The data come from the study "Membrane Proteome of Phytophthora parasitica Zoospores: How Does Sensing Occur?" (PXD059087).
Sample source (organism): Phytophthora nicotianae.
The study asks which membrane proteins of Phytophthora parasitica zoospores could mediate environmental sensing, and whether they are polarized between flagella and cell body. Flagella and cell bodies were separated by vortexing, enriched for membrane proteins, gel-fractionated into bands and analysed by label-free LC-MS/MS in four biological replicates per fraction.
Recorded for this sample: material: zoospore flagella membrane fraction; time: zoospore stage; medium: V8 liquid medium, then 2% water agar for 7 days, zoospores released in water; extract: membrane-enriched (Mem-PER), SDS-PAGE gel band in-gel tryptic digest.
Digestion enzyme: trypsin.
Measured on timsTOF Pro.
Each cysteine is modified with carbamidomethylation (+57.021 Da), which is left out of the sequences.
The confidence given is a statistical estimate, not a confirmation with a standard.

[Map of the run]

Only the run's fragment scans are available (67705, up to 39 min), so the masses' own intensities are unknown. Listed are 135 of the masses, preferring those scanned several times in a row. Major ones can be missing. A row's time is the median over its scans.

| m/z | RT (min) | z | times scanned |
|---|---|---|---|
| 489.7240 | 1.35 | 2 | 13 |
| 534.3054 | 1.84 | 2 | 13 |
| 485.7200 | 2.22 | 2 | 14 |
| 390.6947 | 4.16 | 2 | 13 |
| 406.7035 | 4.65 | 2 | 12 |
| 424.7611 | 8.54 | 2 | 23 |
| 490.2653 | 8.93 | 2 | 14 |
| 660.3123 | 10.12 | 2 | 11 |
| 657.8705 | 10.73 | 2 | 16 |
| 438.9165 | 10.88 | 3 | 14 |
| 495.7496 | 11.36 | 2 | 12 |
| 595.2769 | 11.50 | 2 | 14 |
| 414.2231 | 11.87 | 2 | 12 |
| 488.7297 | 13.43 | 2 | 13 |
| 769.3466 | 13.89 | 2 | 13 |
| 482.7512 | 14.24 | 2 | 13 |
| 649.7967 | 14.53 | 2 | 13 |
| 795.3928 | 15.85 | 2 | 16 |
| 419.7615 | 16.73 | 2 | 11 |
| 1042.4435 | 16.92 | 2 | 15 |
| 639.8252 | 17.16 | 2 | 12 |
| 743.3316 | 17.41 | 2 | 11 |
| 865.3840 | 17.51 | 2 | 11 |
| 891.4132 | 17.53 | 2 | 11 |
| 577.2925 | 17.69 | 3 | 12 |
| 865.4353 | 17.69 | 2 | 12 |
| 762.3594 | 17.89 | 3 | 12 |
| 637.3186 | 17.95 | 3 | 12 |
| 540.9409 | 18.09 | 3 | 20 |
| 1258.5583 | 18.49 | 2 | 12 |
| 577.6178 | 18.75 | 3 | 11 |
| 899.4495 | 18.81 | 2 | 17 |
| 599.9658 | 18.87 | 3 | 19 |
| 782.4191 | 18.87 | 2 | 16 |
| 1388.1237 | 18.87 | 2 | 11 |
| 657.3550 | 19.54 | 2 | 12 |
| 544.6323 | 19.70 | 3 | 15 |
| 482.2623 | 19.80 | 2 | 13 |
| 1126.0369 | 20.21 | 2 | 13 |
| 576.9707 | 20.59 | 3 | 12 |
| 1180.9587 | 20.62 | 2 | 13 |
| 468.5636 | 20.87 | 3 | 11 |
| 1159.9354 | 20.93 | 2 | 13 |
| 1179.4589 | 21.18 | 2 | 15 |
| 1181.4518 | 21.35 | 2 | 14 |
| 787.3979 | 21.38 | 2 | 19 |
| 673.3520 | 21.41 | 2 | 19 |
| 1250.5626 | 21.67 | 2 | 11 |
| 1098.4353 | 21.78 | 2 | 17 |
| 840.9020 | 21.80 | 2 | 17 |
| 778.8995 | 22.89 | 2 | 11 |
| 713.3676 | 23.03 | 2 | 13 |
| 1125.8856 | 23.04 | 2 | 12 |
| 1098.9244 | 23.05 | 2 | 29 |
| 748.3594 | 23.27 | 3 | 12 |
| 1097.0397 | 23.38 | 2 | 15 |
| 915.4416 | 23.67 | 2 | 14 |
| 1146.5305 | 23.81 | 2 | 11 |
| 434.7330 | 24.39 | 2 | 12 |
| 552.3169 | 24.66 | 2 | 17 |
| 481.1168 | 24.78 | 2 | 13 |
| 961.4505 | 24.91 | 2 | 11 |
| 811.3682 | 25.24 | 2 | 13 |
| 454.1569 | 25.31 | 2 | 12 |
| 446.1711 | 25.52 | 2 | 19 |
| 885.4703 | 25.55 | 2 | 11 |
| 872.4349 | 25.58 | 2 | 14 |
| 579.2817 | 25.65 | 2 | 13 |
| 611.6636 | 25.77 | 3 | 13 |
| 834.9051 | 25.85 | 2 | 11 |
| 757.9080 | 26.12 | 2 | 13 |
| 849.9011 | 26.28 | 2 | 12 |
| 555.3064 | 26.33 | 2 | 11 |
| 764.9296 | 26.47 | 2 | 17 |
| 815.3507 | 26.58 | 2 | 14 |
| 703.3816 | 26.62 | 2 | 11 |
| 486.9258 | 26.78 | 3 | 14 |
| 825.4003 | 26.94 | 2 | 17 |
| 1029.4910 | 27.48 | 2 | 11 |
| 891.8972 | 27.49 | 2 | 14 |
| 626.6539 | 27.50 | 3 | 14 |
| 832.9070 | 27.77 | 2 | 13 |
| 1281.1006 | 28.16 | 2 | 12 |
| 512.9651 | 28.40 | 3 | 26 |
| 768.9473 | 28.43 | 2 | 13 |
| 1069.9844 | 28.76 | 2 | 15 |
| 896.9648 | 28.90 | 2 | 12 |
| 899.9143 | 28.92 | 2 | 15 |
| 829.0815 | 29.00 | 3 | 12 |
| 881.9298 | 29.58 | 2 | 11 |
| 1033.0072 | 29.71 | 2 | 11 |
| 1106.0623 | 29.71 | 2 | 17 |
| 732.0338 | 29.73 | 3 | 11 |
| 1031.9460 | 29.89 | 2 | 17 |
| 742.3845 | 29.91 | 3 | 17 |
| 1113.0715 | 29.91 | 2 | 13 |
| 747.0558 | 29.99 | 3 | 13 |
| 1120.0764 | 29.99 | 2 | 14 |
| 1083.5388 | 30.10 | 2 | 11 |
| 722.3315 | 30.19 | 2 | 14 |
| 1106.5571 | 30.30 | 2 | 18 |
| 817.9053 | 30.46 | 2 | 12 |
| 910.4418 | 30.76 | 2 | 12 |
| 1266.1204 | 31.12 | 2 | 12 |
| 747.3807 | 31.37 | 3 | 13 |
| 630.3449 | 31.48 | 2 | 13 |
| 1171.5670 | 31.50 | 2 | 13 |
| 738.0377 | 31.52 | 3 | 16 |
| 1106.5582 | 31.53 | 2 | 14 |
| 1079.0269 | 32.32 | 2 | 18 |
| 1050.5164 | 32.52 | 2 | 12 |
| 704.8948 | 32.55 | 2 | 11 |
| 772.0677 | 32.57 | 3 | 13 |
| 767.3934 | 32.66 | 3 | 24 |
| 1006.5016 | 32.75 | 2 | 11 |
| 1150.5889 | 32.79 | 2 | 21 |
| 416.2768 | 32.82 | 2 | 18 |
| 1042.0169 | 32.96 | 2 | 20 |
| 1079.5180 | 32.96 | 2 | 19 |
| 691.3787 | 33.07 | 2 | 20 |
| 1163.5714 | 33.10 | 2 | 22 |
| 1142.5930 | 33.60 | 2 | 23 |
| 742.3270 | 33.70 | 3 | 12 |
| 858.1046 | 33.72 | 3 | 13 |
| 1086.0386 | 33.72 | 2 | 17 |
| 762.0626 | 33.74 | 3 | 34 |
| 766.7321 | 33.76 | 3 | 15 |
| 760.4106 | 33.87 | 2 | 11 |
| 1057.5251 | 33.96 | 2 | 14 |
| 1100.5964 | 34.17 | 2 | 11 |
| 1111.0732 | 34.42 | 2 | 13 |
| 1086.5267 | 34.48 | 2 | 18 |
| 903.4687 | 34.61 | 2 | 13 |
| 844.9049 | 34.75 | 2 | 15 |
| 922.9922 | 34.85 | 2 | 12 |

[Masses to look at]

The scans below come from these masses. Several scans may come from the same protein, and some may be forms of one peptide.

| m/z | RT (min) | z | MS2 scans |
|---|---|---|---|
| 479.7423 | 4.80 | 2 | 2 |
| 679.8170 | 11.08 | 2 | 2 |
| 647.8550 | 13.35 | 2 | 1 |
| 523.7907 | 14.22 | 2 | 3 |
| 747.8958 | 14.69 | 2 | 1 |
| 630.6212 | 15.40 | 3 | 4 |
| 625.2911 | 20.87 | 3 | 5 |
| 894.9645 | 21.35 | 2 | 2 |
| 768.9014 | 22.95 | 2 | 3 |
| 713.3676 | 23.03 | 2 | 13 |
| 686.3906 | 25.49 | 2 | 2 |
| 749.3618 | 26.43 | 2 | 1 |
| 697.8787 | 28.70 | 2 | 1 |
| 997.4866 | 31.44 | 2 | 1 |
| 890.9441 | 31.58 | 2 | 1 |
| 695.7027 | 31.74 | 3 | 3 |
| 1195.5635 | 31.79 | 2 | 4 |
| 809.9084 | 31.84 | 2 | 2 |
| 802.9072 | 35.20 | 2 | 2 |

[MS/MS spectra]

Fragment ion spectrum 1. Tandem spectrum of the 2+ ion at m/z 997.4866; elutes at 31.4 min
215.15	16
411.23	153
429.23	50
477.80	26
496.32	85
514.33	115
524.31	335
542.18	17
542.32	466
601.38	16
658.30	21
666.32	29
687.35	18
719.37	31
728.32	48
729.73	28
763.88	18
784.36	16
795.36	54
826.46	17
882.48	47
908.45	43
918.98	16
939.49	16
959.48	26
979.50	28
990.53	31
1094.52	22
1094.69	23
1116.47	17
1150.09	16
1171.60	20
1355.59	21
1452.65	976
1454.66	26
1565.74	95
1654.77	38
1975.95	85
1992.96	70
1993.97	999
Explained peaks:
666.32,y_5
795.36,y_6
908.45,y_7
979.50,y_8
1094.52,y_9
1355.59,y_11
1452.65,y_12
1565.74,y_13
429.23,b_4
542.32,b_5
411.23,b_4-18
524.31,b_5-18
514.33,a_5
1993.97,p
Suggested sequence: VLESIPCTDALENDYVR [high]

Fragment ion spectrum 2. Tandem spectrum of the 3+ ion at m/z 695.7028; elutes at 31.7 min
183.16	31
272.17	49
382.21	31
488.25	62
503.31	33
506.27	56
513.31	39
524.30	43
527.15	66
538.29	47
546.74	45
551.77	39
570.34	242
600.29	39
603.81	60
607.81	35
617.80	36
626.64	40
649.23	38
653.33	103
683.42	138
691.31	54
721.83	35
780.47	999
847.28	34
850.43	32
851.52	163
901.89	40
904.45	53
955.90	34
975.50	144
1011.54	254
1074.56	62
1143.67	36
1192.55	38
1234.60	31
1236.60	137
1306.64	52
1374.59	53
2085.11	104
Explained peaks:
272.17,y_2
513.31,y_4
570.34,y_5
683.42,y_6
780.47,y_7
851.52,y_8
1011.54,y_9
506.27,y_9(2+)
904.45,b_9
975.50,b_10
488.25,b_10(2+)
1074.56,b_11
1234.60,b_12
617.80,b_12(2+)
653.33,b_13(2+)
2085.11,p
Suggested sequence: LGADPHALEAVCAPLGLQPR [fairly high]

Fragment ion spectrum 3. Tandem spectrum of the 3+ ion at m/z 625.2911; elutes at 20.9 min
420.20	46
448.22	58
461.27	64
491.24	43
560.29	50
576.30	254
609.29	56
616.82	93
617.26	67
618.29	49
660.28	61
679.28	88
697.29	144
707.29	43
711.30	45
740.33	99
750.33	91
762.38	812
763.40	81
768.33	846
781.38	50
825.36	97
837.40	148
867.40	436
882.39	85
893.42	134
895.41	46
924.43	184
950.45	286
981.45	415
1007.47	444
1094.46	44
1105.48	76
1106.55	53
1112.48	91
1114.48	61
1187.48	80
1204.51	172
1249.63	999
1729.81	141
Explained peaks:
461.27,y_4
576.30,y_5
762.38,y_6
893.42,y_7
950.45,y_8
1007.47,y_9
1729.81,y_17
697.29,b_8
768.33,b_9
867.40,b_10
924.43,b_11
981.45,b_12
1112.48,b_13
707.29,b_15(2+)
679.28,b_8-18
750.33,b_9-18
1094.46,b_13-18
740.33,a_9
Suggested sequence: GSAGEHSAAVGGMWDISNK [high]

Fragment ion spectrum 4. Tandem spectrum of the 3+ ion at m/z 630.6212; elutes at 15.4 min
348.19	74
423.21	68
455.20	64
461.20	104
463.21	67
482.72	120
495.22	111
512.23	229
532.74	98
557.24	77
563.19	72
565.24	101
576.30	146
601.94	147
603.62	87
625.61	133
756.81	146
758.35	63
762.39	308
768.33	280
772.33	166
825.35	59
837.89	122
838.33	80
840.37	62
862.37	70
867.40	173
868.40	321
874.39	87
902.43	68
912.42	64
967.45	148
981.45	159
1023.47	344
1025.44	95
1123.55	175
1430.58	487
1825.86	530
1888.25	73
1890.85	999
Against scan 3, this peptide measures about 15.99 Da heavier. The peaks in common include that scan's b_9, b_10, b_12, y_5 and y_6. Moved by the same mass: scan 3's y_9 to 1023.47.
Explained peaks:
348.19,y_3
576.30,y_5
762.39,y_6
1023.47,y_9
512.23,y_9(2+)
837.89,y_16(2+)
768.33,b_9
867.40,b_10
981.45,b_12
Suggested sequence: GSAGEHSAAVGGM(+15.99)WDISNK [fairly high]

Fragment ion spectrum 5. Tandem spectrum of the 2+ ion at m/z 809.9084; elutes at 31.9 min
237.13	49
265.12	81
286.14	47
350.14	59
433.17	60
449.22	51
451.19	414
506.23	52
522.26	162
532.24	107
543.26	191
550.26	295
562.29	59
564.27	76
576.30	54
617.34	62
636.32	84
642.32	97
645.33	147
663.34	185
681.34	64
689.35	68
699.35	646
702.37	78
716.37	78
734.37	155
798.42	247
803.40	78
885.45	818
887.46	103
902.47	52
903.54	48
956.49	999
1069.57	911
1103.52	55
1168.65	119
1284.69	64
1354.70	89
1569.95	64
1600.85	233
Explained peaks:
543.26,y_5
642.32,y_6
699.35,y_7
798.42,y_8
885.45,y_9
956.49,y_10
1069.57,y_11
1168.65,y_12
1354.70,y_14
265.12,b_2
451.19,b_4
550.26,b_5
663.34,b_6
734.37,b_7
681.34,y_7-18
576.30,y_12-17(2+)
433.17,b_4-18
532.24,b_5-18
645.33,b_6-18
716.37,b_7-18
803.40,b_8-18
902.47,b_9-18
237.13,a_2
522.26,a_5
350.14,int. YAD
Suggested sequence: TYADVLASVGVTQSAH [high]

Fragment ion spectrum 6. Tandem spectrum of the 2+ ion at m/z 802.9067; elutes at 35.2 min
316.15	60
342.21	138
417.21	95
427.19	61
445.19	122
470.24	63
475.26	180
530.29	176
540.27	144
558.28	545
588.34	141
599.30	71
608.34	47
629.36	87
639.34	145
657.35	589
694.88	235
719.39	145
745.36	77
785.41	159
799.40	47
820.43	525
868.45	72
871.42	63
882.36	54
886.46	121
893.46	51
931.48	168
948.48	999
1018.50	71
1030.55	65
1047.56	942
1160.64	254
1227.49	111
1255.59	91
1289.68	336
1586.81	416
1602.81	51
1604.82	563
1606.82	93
Explained peaks:
475.26,y_5
588.34,y_6
719.39,y_7
820.43,y_8
948.48,y_9
1047.56,y_10
1160.64,y_11
1289.68,y_12
694.88,y_13(2+)
316.15,b_3
445.19,b_4
558.28,b_5
657.35,b_6
785.41,b_7
886.46,b_8
931.48,y_9-17
1030.55,y_10-17
427.19,b_4-18
540.27,b_5-18
639.34,b_6-18
868.45,b_8-18
530.29,a_5
1604.82,p
342.21,int. VEL
Suggested sequence: SEVELVQTMIDGVGK [fairly high]

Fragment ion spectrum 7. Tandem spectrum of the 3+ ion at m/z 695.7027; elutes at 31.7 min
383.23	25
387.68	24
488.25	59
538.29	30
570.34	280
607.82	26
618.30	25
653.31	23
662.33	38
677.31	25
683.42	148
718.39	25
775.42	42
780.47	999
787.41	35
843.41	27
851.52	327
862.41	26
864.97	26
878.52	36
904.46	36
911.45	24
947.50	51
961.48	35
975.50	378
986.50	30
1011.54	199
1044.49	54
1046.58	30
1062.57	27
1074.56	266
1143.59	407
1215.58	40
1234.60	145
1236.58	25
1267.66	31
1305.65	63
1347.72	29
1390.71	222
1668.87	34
Same precursor as scan 2 and at about the same time. Recurring here: scan 2's b_11, b_12, b_13(2+), y_5, y_6, y_7, y_8 and y_9.
Explained peaks:
570.34,y_5
683.42,y_6
780.47,y_7
851.52,y_8
1011.54,y_9
864.97,y_16(2+)
986.50,y_19(2+)
662.33,b_7
775.42,b_8
904.46,b_9
975.50,b_10
488.25,b_10(2+)
1074.56,b_11
1234.60,b_12
1305.65,b_13
653.31,b_13(2+)
947.50,a_10
Suggested sequence: LGADPHALEAVCAPLGLQPR [high]

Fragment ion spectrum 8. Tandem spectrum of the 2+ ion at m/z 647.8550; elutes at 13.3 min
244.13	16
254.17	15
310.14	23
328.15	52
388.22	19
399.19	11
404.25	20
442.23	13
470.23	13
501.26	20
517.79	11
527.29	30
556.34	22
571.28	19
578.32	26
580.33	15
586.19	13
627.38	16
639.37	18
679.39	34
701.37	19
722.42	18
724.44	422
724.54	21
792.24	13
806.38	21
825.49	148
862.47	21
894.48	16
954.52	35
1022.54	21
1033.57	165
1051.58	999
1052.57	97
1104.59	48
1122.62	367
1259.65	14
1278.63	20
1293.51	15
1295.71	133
Explained peaks:
556.34,y_6
627.38,y_7
724.44,y_8
825.49,y_9
954.52,y_10
1051.58,y_11
1122.62,y_12
244.13,b_3
470.23,b_5
571.28,b_6
1033.57,y_11-18
1104.59,y_12-18
442.23,a_5
310.14,int. PET-18
328.15,int. PET
399.19,int. APET
Suggested sequence: TAAPETPAPAAAVK [high]

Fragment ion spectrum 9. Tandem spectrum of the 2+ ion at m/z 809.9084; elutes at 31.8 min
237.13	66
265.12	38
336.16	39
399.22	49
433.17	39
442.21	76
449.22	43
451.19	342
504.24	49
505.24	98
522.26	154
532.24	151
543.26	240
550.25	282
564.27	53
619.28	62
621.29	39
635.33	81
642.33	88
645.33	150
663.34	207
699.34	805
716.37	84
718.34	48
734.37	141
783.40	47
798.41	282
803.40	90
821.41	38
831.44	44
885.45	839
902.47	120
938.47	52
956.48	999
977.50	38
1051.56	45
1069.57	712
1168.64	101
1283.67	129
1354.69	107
Same precursor as scan 5 and at about the same time. Recurring here: that scan's y_6, y_7, y_8, y_9, y_10, y_11, y_12 and y_14.
Explained peaks:
442.21,y_4
543.26,y_5
642.33,y_6
699.34,y_7
798.41,y_8
885.45,y_9
956.48,y_10
1069.57,y_11
1168.64,y_12
1283.67,y_13
1354.69,y_14
265.12,b_2
336.16,b_3
451.19,b_4
550.25,b_5
663.34,b_6
734.37,b_7
821.41,b_8
977.50,b_10
938.47,y_10-18
1051.56,y_11-18
433.17,b_4-18
532.24,b_5-18
645.33,b_6-18
716.37,b_7-18
803.40,b_8-18
902.47,b_9-18
237.13,a_2
522.26,a_5
399.22,int. ADVL
Suggested sequence: TYADVLASVGVTQSAH [high]

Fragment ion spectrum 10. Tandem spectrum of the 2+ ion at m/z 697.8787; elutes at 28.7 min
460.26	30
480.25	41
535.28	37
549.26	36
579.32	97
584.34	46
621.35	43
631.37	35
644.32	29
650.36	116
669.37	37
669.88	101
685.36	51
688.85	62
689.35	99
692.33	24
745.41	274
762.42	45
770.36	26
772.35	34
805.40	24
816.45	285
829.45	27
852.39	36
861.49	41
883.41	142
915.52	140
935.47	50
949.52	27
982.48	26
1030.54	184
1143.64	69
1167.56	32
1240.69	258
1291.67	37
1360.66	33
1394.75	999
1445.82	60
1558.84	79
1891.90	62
Explained peaks:
535.28,y_5
745.41,y_7
816.45,y_8
915.52,y_9
1030.54,y_10
1143.64,y_11
1240.69,y_12
669.37,y_13(2+)
480.25,b_5
579.32,b_6
650.36,b_7
Suggested sequence: GPPIDVAPIDVSSK [high]

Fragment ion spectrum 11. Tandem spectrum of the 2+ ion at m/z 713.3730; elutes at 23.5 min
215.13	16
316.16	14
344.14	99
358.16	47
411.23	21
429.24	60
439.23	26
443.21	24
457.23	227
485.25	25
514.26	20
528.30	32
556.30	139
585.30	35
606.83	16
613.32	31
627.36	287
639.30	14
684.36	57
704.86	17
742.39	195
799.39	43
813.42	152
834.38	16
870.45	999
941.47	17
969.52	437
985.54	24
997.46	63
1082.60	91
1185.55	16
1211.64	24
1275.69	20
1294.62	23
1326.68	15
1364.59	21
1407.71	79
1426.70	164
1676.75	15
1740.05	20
Explained peaks:
627.36,y_5
742.39,y_6
813.42,y_7
870.45,y_8
969.52,y_9
1082.60,y_10
1211.64,y_11
1326.68,y_12
344.14,b_3
457.23,b_4
556.30,b_5
613.32,b_6
684.36,b_7
799.39,b_8
704.86,p-17(2+)
358.16,int. DEL
Suggested sequence: VDELVGADPNQLR [high]

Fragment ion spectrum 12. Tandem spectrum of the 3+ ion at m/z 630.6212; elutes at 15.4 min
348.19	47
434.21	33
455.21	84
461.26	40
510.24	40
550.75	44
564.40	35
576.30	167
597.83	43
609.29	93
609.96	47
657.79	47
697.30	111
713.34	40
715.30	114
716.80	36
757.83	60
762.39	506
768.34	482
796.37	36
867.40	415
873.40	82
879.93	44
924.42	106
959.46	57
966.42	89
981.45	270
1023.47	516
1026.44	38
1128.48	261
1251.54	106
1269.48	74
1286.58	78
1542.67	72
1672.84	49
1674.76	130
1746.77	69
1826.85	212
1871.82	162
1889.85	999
The same precursor as scan 4 and at about the same time. Shared peaks include that scan's b_9, b_10, b_12, y_3, y_5, y_6 and y_9.
Explained peaks:
348.19,y_3
576.30,y_5
762.39,y_6
455.21,y_7(2+)
1023.47,y_9
1674.76,y_16
873.40,y_17(2+)
697.30,b_8
768.34,b_9
867.40,b_10
434.21,b_10(2+)
924.42,b_11
981.45,b_12
1128.48,b_13
657.79,b_14(2+)
715.30,b_15(2+)
1542.67,b_16
959.46,y_9-64
609.29,p-64(3+)
1889.85,p
Suggested sequence: GSAGEHSAAVGGM(+15.99)WDISNK [high]

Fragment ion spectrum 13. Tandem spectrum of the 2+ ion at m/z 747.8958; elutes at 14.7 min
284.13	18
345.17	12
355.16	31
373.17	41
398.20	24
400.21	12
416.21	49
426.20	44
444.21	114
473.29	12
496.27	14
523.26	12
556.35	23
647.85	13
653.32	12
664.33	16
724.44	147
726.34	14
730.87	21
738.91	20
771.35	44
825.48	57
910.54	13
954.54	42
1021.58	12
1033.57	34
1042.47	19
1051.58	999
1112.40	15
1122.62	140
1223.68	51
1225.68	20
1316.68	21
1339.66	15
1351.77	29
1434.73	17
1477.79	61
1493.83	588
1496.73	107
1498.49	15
Compared with scan 8, this peptide measures about 200.08 Da heavier. Shared peaks include scan 8's y_6, y_8, y_9, y_10, y_11 and y_12. Shifted by that mass: that scan's b_3 to 444.21 (b_5 here), b_6 to 771.35 (b_8 here).
Explained peaks:
556.35,y_6
724.44,y_8
825.48,y_9
954.54,y_10
1051.58,y_11
1122.62,y_12
647.85,y_14(2+)
373.17,b_4
444.21,b_5
771.35,b_8
1033.57,y_11-18
284.13,b_3-18
355.16,b_4-18
426.20,b_5-18
416.21,a_5
Suggested sequence: AETAAPETPAPAAAVK [fairly high]

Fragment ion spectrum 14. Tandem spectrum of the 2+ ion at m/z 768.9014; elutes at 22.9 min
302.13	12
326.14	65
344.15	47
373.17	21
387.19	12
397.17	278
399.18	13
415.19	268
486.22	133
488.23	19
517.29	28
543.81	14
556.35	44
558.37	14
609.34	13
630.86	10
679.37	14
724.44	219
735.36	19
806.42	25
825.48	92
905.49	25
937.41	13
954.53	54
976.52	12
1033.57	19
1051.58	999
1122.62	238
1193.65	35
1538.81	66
Relative to scan 13, the neutral mass is about 42.01 Da heavier. Shared peaks include that scan's y_6, y_8, y_9, y_10, y_11 and y_12. Shifted by that mass: scan 13's b_4 to 415.19, b_5 to 486.22.
Explained peaks:
556.35,y_6
724.44,y_8
825.48,y_9
954.53,y_10
1051.58,y_11
1122.62,y_12
1193.65,y_13
344.15,b_3
415.19,b_4
486.22,b_5
1033.57,y_11-18
517.29,y_11-18(2+)
326.14,b_3-18
397.17,b_4-18
387.19,a_4
Suggested sequence: (+42.01)-AETAAPETPAPAAAVK [fairly high]

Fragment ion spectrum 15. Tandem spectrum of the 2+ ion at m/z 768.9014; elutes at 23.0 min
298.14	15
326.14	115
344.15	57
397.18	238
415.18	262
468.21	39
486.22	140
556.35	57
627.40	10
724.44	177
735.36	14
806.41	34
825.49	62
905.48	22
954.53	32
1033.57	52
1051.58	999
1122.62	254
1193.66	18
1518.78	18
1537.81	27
The same precursor as scan 14 and at about the same time. Recurring here: that scan's b_5, y_6, y_8, y_9, y_10, y_11, y_12 and y_13.
Explained peaks:
556.35,y_6
724.44,y_8
825.49,y_9
954.53,y_10
1051.58,y_11
1122.62,y_12
1193.66,y_13
344.15,b_3
415.18,b_4
486.22,b_5
1033.57,y_11-18
326.14,b_3-18
397.18,b_4-18
468.21,b_5-18
298.14,int. APE
Suggested sequence: (+42.01)-AETAAPETPAPAAAVK [fairly high]

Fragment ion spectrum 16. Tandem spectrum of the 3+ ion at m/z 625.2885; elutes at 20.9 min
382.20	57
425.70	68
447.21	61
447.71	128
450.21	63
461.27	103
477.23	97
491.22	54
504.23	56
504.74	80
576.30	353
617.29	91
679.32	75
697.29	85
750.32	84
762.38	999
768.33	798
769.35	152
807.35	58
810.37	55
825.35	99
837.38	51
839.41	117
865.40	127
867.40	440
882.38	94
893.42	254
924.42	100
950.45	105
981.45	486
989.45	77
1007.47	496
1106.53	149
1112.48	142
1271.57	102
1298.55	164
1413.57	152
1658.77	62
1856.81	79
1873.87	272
The same precursor as scan 3 and at about the same time. Shared peaks include that scan's b_12, b_13, y_4, y_5, y_6, y_7, y_8 and y_9.
Explained peaks:
461.27,y_4
576.30,y_5
762.38,y_6
893.42,y_7
447.21,y_7(2+)
950.45,y_8
1007.47,y_9
504.23,y_9(2+)
1106.53,y_10
1658.77,y_16
865.40,y_17(2+)
697.29,b_8
768.33,b_9
867.40,b_10
924.42,b_11
981.45,b_12
491.22,b_12(2+)
1112.48,b_13
1298.55,b_14
807.35,b_17(2+)
989.45,y_9-18
750.32,b_9-18
839.41,a_10
Suggested sequence: GSAGEHSAAVGGMWDISNK [high]

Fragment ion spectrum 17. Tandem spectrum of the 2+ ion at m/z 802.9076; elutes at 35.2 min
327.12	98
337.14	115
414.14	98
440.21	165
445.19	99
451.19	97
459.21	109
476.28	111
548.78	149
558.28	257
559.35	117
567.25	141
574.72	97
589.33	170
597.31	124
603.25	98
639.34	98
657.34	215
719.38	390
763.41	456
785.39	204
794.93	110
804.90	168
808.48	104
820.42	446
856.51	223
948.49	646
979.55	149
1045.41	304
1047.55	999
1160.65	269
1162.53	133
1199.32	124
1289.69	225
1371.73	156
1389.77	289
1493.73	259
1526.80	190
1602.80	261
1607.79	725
The same precursor as scan 6 and at about the same time. Recurring here: that scan's b_5, b_6, y_7, y_8, y_9, y_10, y_11 and y_12.
Explained peaks:
719.38,y_7
820.42,y_8
948.49,y_9
1047.55,y_10
1160.65,y_11
1289.69,y_12
445.19,b_4
558.28,b_5
657.34,b_6
1371.73,y_13-17
639.34,b_6-18
Suggested sequence: SEVELVQTMIDGVGK [fairly high]

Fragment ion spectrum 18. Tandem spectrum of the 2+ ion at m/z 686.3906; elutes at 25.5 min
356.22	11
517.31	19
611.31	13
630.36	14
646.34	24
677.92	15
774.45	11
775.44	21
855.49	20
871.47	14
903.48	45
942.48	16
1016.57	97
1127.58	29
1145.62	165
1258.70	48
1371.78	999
Explained peaks:
517.31,y_5
646.34,y_6
774.45,y_7
903.48,y_8
1016.57,y_9
1145.62,y_10
1258.70,y_11
356.22,b_3
855.49,b_7
1127.58,y_10-18
Suggested sequence: LIELEKELEAGK [high]

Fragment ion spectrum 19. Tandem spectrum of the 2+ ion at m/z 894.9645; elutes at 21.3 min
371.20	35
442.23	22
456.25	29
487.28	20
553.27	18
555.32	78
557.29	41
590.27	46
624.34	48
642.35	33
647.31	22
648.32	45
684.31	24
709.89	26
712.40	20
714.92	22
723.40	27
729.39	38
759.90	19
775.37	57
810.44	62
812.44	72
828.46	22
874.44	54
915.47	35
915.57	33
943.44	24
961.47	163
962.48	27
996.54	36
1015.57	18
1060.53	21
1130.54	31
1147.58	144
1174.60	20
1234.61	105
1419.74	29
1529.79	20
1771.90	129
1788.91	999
Explained peaks:
647.31,y_8
775.37,y_9
874.44,y_10
961.47,y_11
1060.53,y_12
1147.58,y_13
1234.61,y_14
371.20,b_4
442.23,b_5
555.32,b_6
642.35,b_7
729.39,b_8
828.46,b_9
915.47,b_10
943.44,y_11-18
1130.54,y_13-17
624.34,b_7-18
810.44,b_9-18
996.54,b_11-18
1788.91,p
Suggested sequence: VGDVALSSVSVQGNAGSGGK [fairly high]

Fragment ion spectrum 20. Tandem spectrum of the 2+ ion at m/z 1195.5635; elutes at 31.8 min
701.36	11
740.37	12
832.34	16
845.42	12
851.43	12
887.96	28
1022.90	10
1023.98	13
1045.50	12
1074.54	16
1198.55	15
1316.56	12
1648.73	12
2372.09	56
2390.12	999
Explained peaks: no assignments
Suggested sequence: no reliable match

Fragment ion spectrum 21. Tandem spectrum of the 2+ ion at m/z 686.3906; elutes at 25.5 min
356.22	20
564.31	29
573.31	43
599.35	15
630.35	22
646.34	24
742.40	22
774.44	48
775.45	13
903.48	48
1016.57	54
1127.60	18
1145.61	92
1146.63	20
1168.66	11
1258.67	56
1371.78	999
The same precursor as scan 18 and at about the same time. The peaks in common include scan 18's b_3, y_6, y_7, y_8, y_9, y_10 and y_11.
Explained peaks:
646.34,y_6
774.44,y_7
903.48,y_8
1016.57,y_9
1145.61,y_10
573.31,y_10(2+)
1258.67,y_11
356.22,b_3
1168.66,b_10
1127.60,y_10-18
564.31,y_10-18(2+)
1371.78,p
Suggested sequence: LIELEKELEAGK [high]

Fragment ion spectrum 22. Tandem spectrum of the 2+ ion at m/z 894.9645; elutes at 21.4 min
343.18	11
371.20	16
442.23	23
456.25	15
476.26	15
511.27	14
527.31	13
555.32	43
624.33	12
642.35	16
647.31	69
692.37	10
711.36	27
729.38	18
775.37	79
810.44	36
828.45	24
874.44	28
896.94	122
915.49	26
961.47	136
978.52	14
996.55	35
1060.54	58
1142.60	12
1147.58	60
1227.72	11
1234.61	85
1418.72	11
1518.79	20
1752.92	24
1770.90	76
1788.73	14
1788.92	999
Same precursor as scan 19 and at about the same time. The peaks in common include that scan's b_10, y_8, y_9, y_10, y_11, y_12, y_13 and y_14.
Explained peaks:
647.31,y_8
775.37,y_9
874.44,y_10
961.47,y_11
1060.54,y_12
1147.58,y_13
1234.61,y_14
1418.72,y_16
371.20,b_4
442.23,b_5
555.32,b_6
642.35,b_7
729.38,b_8
828.45,b_9
915.49,b_10
1142.60,b_12
624.33,b_7-18
711.36,b_8-18
810.44,b_9-18
996.55,b_11-18
1788.92,p
Suggested sequence: VGDVALSSVSVQGNAGSGGK [fairly high]

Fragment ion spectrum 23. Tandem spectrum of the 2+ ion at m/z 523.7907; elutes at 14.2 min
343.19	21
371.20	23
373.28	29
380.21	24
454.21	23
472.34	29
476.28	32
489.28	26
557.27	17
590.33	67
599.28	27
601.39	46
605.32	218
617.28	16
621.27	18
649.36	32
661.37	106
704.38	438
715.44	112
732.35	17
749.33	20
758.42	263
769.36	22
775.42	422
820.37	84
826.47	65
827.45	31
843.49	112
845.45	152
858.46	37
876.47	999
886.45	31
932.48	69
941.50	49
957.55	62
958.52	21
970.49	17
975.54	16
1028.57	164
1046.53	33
Explained peaks:
476.28,y_4
605.32,y_5
704.38,y_6
775.42,y_7
876.47,y_8
975.54,y_9
858.46,y_8-18
958.52,y_9-17
Suggested sequence: AVTAVEESIK [high]
Likely interfering peptide: LSSPATLNSR (2+, m/z 523.29): y_4 489.28, y_5 590.33, y_6 661.37, y_7 758.42, y_8 845.45, y_9 932.48

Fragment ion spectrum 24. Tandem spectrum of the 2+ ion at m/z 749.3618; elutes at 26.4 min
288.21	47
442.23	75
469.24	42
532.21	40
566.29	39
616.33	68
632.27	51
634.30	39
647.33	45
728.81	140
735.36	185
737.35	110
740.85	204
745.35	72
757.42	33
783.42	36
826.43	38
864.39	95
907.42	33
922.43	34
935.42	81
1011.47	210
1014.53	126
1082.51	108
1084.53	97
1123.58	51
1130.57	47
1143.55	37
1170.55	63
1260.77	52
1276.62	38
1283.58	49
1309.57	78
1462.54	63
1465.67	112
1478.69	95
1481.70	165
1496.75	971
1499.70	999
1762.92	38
Explained peaks: no assignments
Suggested sequence: no reliable match

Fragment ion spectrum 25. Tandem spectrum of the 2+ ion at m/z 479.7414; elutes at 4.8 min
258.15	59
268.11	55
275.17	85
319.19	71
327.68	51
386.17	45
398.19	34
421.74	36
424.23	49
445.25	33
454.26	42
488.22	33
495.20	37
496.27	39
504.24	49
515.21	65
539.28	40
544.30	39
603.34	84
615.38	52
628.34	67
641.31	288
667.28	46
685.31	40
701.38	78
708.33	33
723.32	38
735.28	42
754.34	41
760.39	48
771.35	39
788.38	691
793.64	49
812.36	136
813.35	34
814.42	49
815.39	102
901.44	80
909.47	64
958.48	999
Explained peaks:
275.17,y_2
504.24,y_4
641.31,y_5
788.38,y_6
901.44,y_7
812.36,b_7
258.15,y_2-17
771.35,y_6-17
386.17,y_6-17(2+)
667.28,b_6-17
Suggested sequence: GIFHNDQK [high]

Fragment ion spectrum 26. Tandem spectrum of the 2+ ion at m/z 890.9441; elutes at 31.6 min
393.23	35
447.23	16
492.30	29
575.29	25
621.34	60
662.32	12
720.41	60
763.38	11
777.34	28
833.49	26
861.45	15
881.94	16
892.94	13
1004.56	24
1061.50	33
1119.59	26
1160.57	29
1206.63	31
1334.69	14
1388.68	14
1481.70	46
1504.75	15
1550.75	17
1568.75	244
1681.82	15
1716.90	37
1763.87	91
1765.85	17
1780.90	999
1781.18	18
Explained peaks:
393.23,y_3
492.30,y_4
621.34,y_5
720.41,y_6
833.49,y_7
1004.56,y_9
1119.59,y_10
1206.63,y_11
1334.69,y_12
1481.70,y_13
1568.75,y_14
1681.82,y_15
447.23,b_4
575.29,b_5
662.32,b_6
777.34,b_7
1061.50,b_10
1160.57,b_11
1388.68,b_13
1504.75,y_14-64
881.94,p-18(2+)
1780.90,p
Suggested sequence: VISM(+15.99)QSDGNIVEVFAR [fairly high]

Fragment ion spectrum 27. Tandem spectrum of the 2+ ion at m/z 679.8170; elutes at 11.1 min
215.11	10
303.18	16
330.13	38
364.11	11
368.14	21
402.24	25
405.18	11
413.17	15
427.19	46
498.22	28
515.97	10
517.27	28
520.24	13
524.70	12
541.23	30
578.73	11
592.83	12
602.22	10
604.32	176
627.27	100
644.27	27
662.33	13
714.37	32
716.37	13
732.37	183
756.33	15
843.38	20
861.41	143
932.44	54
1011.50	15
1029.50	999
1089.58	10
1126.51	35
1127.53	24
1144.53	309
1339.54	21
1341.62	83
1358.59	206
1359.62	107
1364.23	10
Explained peaks:
303.18,y_2
402.24,y_3
517.27,y_4
604.32,y_5
732.37,y_6
861.41,y_7
932.44,y_8
1029.50,y_9
1144.53,y_10
215.11,b_2
330.13,b_3
427.19,b_4
498.22,b_5
627.27,b_6
714.37,y_6-18
843.38,y_7-18
1011.50,y_9-18
1126.51,y_10-18
1127.53,y_10-17
413.17,int. DPAE
Suggested sequence: DVDPAEQSDVQR [high]

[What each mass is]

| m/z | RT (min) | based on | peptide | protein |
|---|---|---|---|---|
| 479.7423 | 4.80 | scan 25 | GIFHNDQK | Creatine kinase (W2LBS9) |
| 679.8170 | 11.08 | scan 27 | DVDPAEQSDVQR | Uncharacterized protein (W2HBT7) |
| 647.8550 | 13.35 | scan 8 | TAAPETPAPAAAVK | Cytochrome b5 (W2GGD0) |
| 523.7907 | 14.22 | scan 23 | AVTAVEESIK | Creatine kinase (W2LBS9) |
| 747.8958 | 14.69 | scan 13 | AETAAPETPAPAAAVK | Cytochrome b5 (W2GGD0) |
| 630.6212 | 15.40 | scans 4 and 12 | GSAGEHSAAVGGM(+15.99)WDISNK | Creatine kinase (W2LBS9) |
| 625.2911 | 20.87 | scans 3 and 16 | GSAGEHSAAVGGMWDISNK | Creatine kinase (W2LBS9) |
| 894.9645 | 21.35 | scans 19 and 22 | VGDVALSSVSVQGNAGSGGK | Uncharacterized protein (W2HBT7) |
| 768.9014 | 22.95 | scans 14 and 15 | (+42.01)-AETAAPETPAPAAAVK | Cytochrome b5 (W2GGD0) |
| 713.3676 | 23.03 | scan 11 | VDELVGADPNQLR | Thioredoxin domain-containing protein (W2NC05) |
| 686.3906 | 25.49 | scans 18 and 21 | LIELEKELEAGK | Creatine kinase (W2LBS9) |
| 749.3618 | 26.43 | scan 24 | unknown | - |
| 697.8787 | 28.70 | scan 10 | GPPIDVAPIDVSSK | Thioredoxin domain-containing protein (W2NC05) |
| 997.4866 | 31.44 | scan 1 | VLESIPCTDALENDYVR | Uncharacterized protein (W2HBT7) |
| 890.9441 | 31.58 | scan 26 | VISM(+15.99)QSDGNIVEVFAR | Creatine kinase (W2LBS9) |
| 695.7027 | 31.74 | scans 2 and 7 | LGADPHALEAVCAPLGLQPR | Creatine kinase (W2LBS9) |
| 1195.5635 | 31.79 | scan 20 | unknown | - |
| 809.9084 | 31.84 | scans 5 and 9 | TYADVLASVGVTQSAH | Creatine kinase (W2LBS9) |
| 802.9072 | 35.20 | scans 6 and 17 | SEVELVQTMIDGVGK | Creatine kinase (W2LBS9) |

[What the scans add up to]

- Scans 1, 19, 22 and 27: 3 peptides of Uncharacterized protein (L915_04546, W2HBT7). These scans cover residues 27-43, 84-95 and 452-471 of its 589 residues.
- Scans 2, 3, 4, 5, 6, 7, 9, 12, 16, 17, 18, 21, 23, 25 and 26: 8 peptides of Creatine kinase (L914_07315, W2LBS9). These scans cover residues 646-653, 667-682, 686-695, 732-770 and 776-818 of its 818 residues.
- Scans 8, 13, 14 and 15: 2 peptides of Cytochrome b5 (AM587_10013068, W2GGD0). These scans cover residues 2-17 of its 147 residues.
- Scans 10 and 11: 2 peptides of Thioredoxin domain-containing protein (L914_09667, W2NC05). These scans cover residues 113-125 and 391-404 of its 527 residues.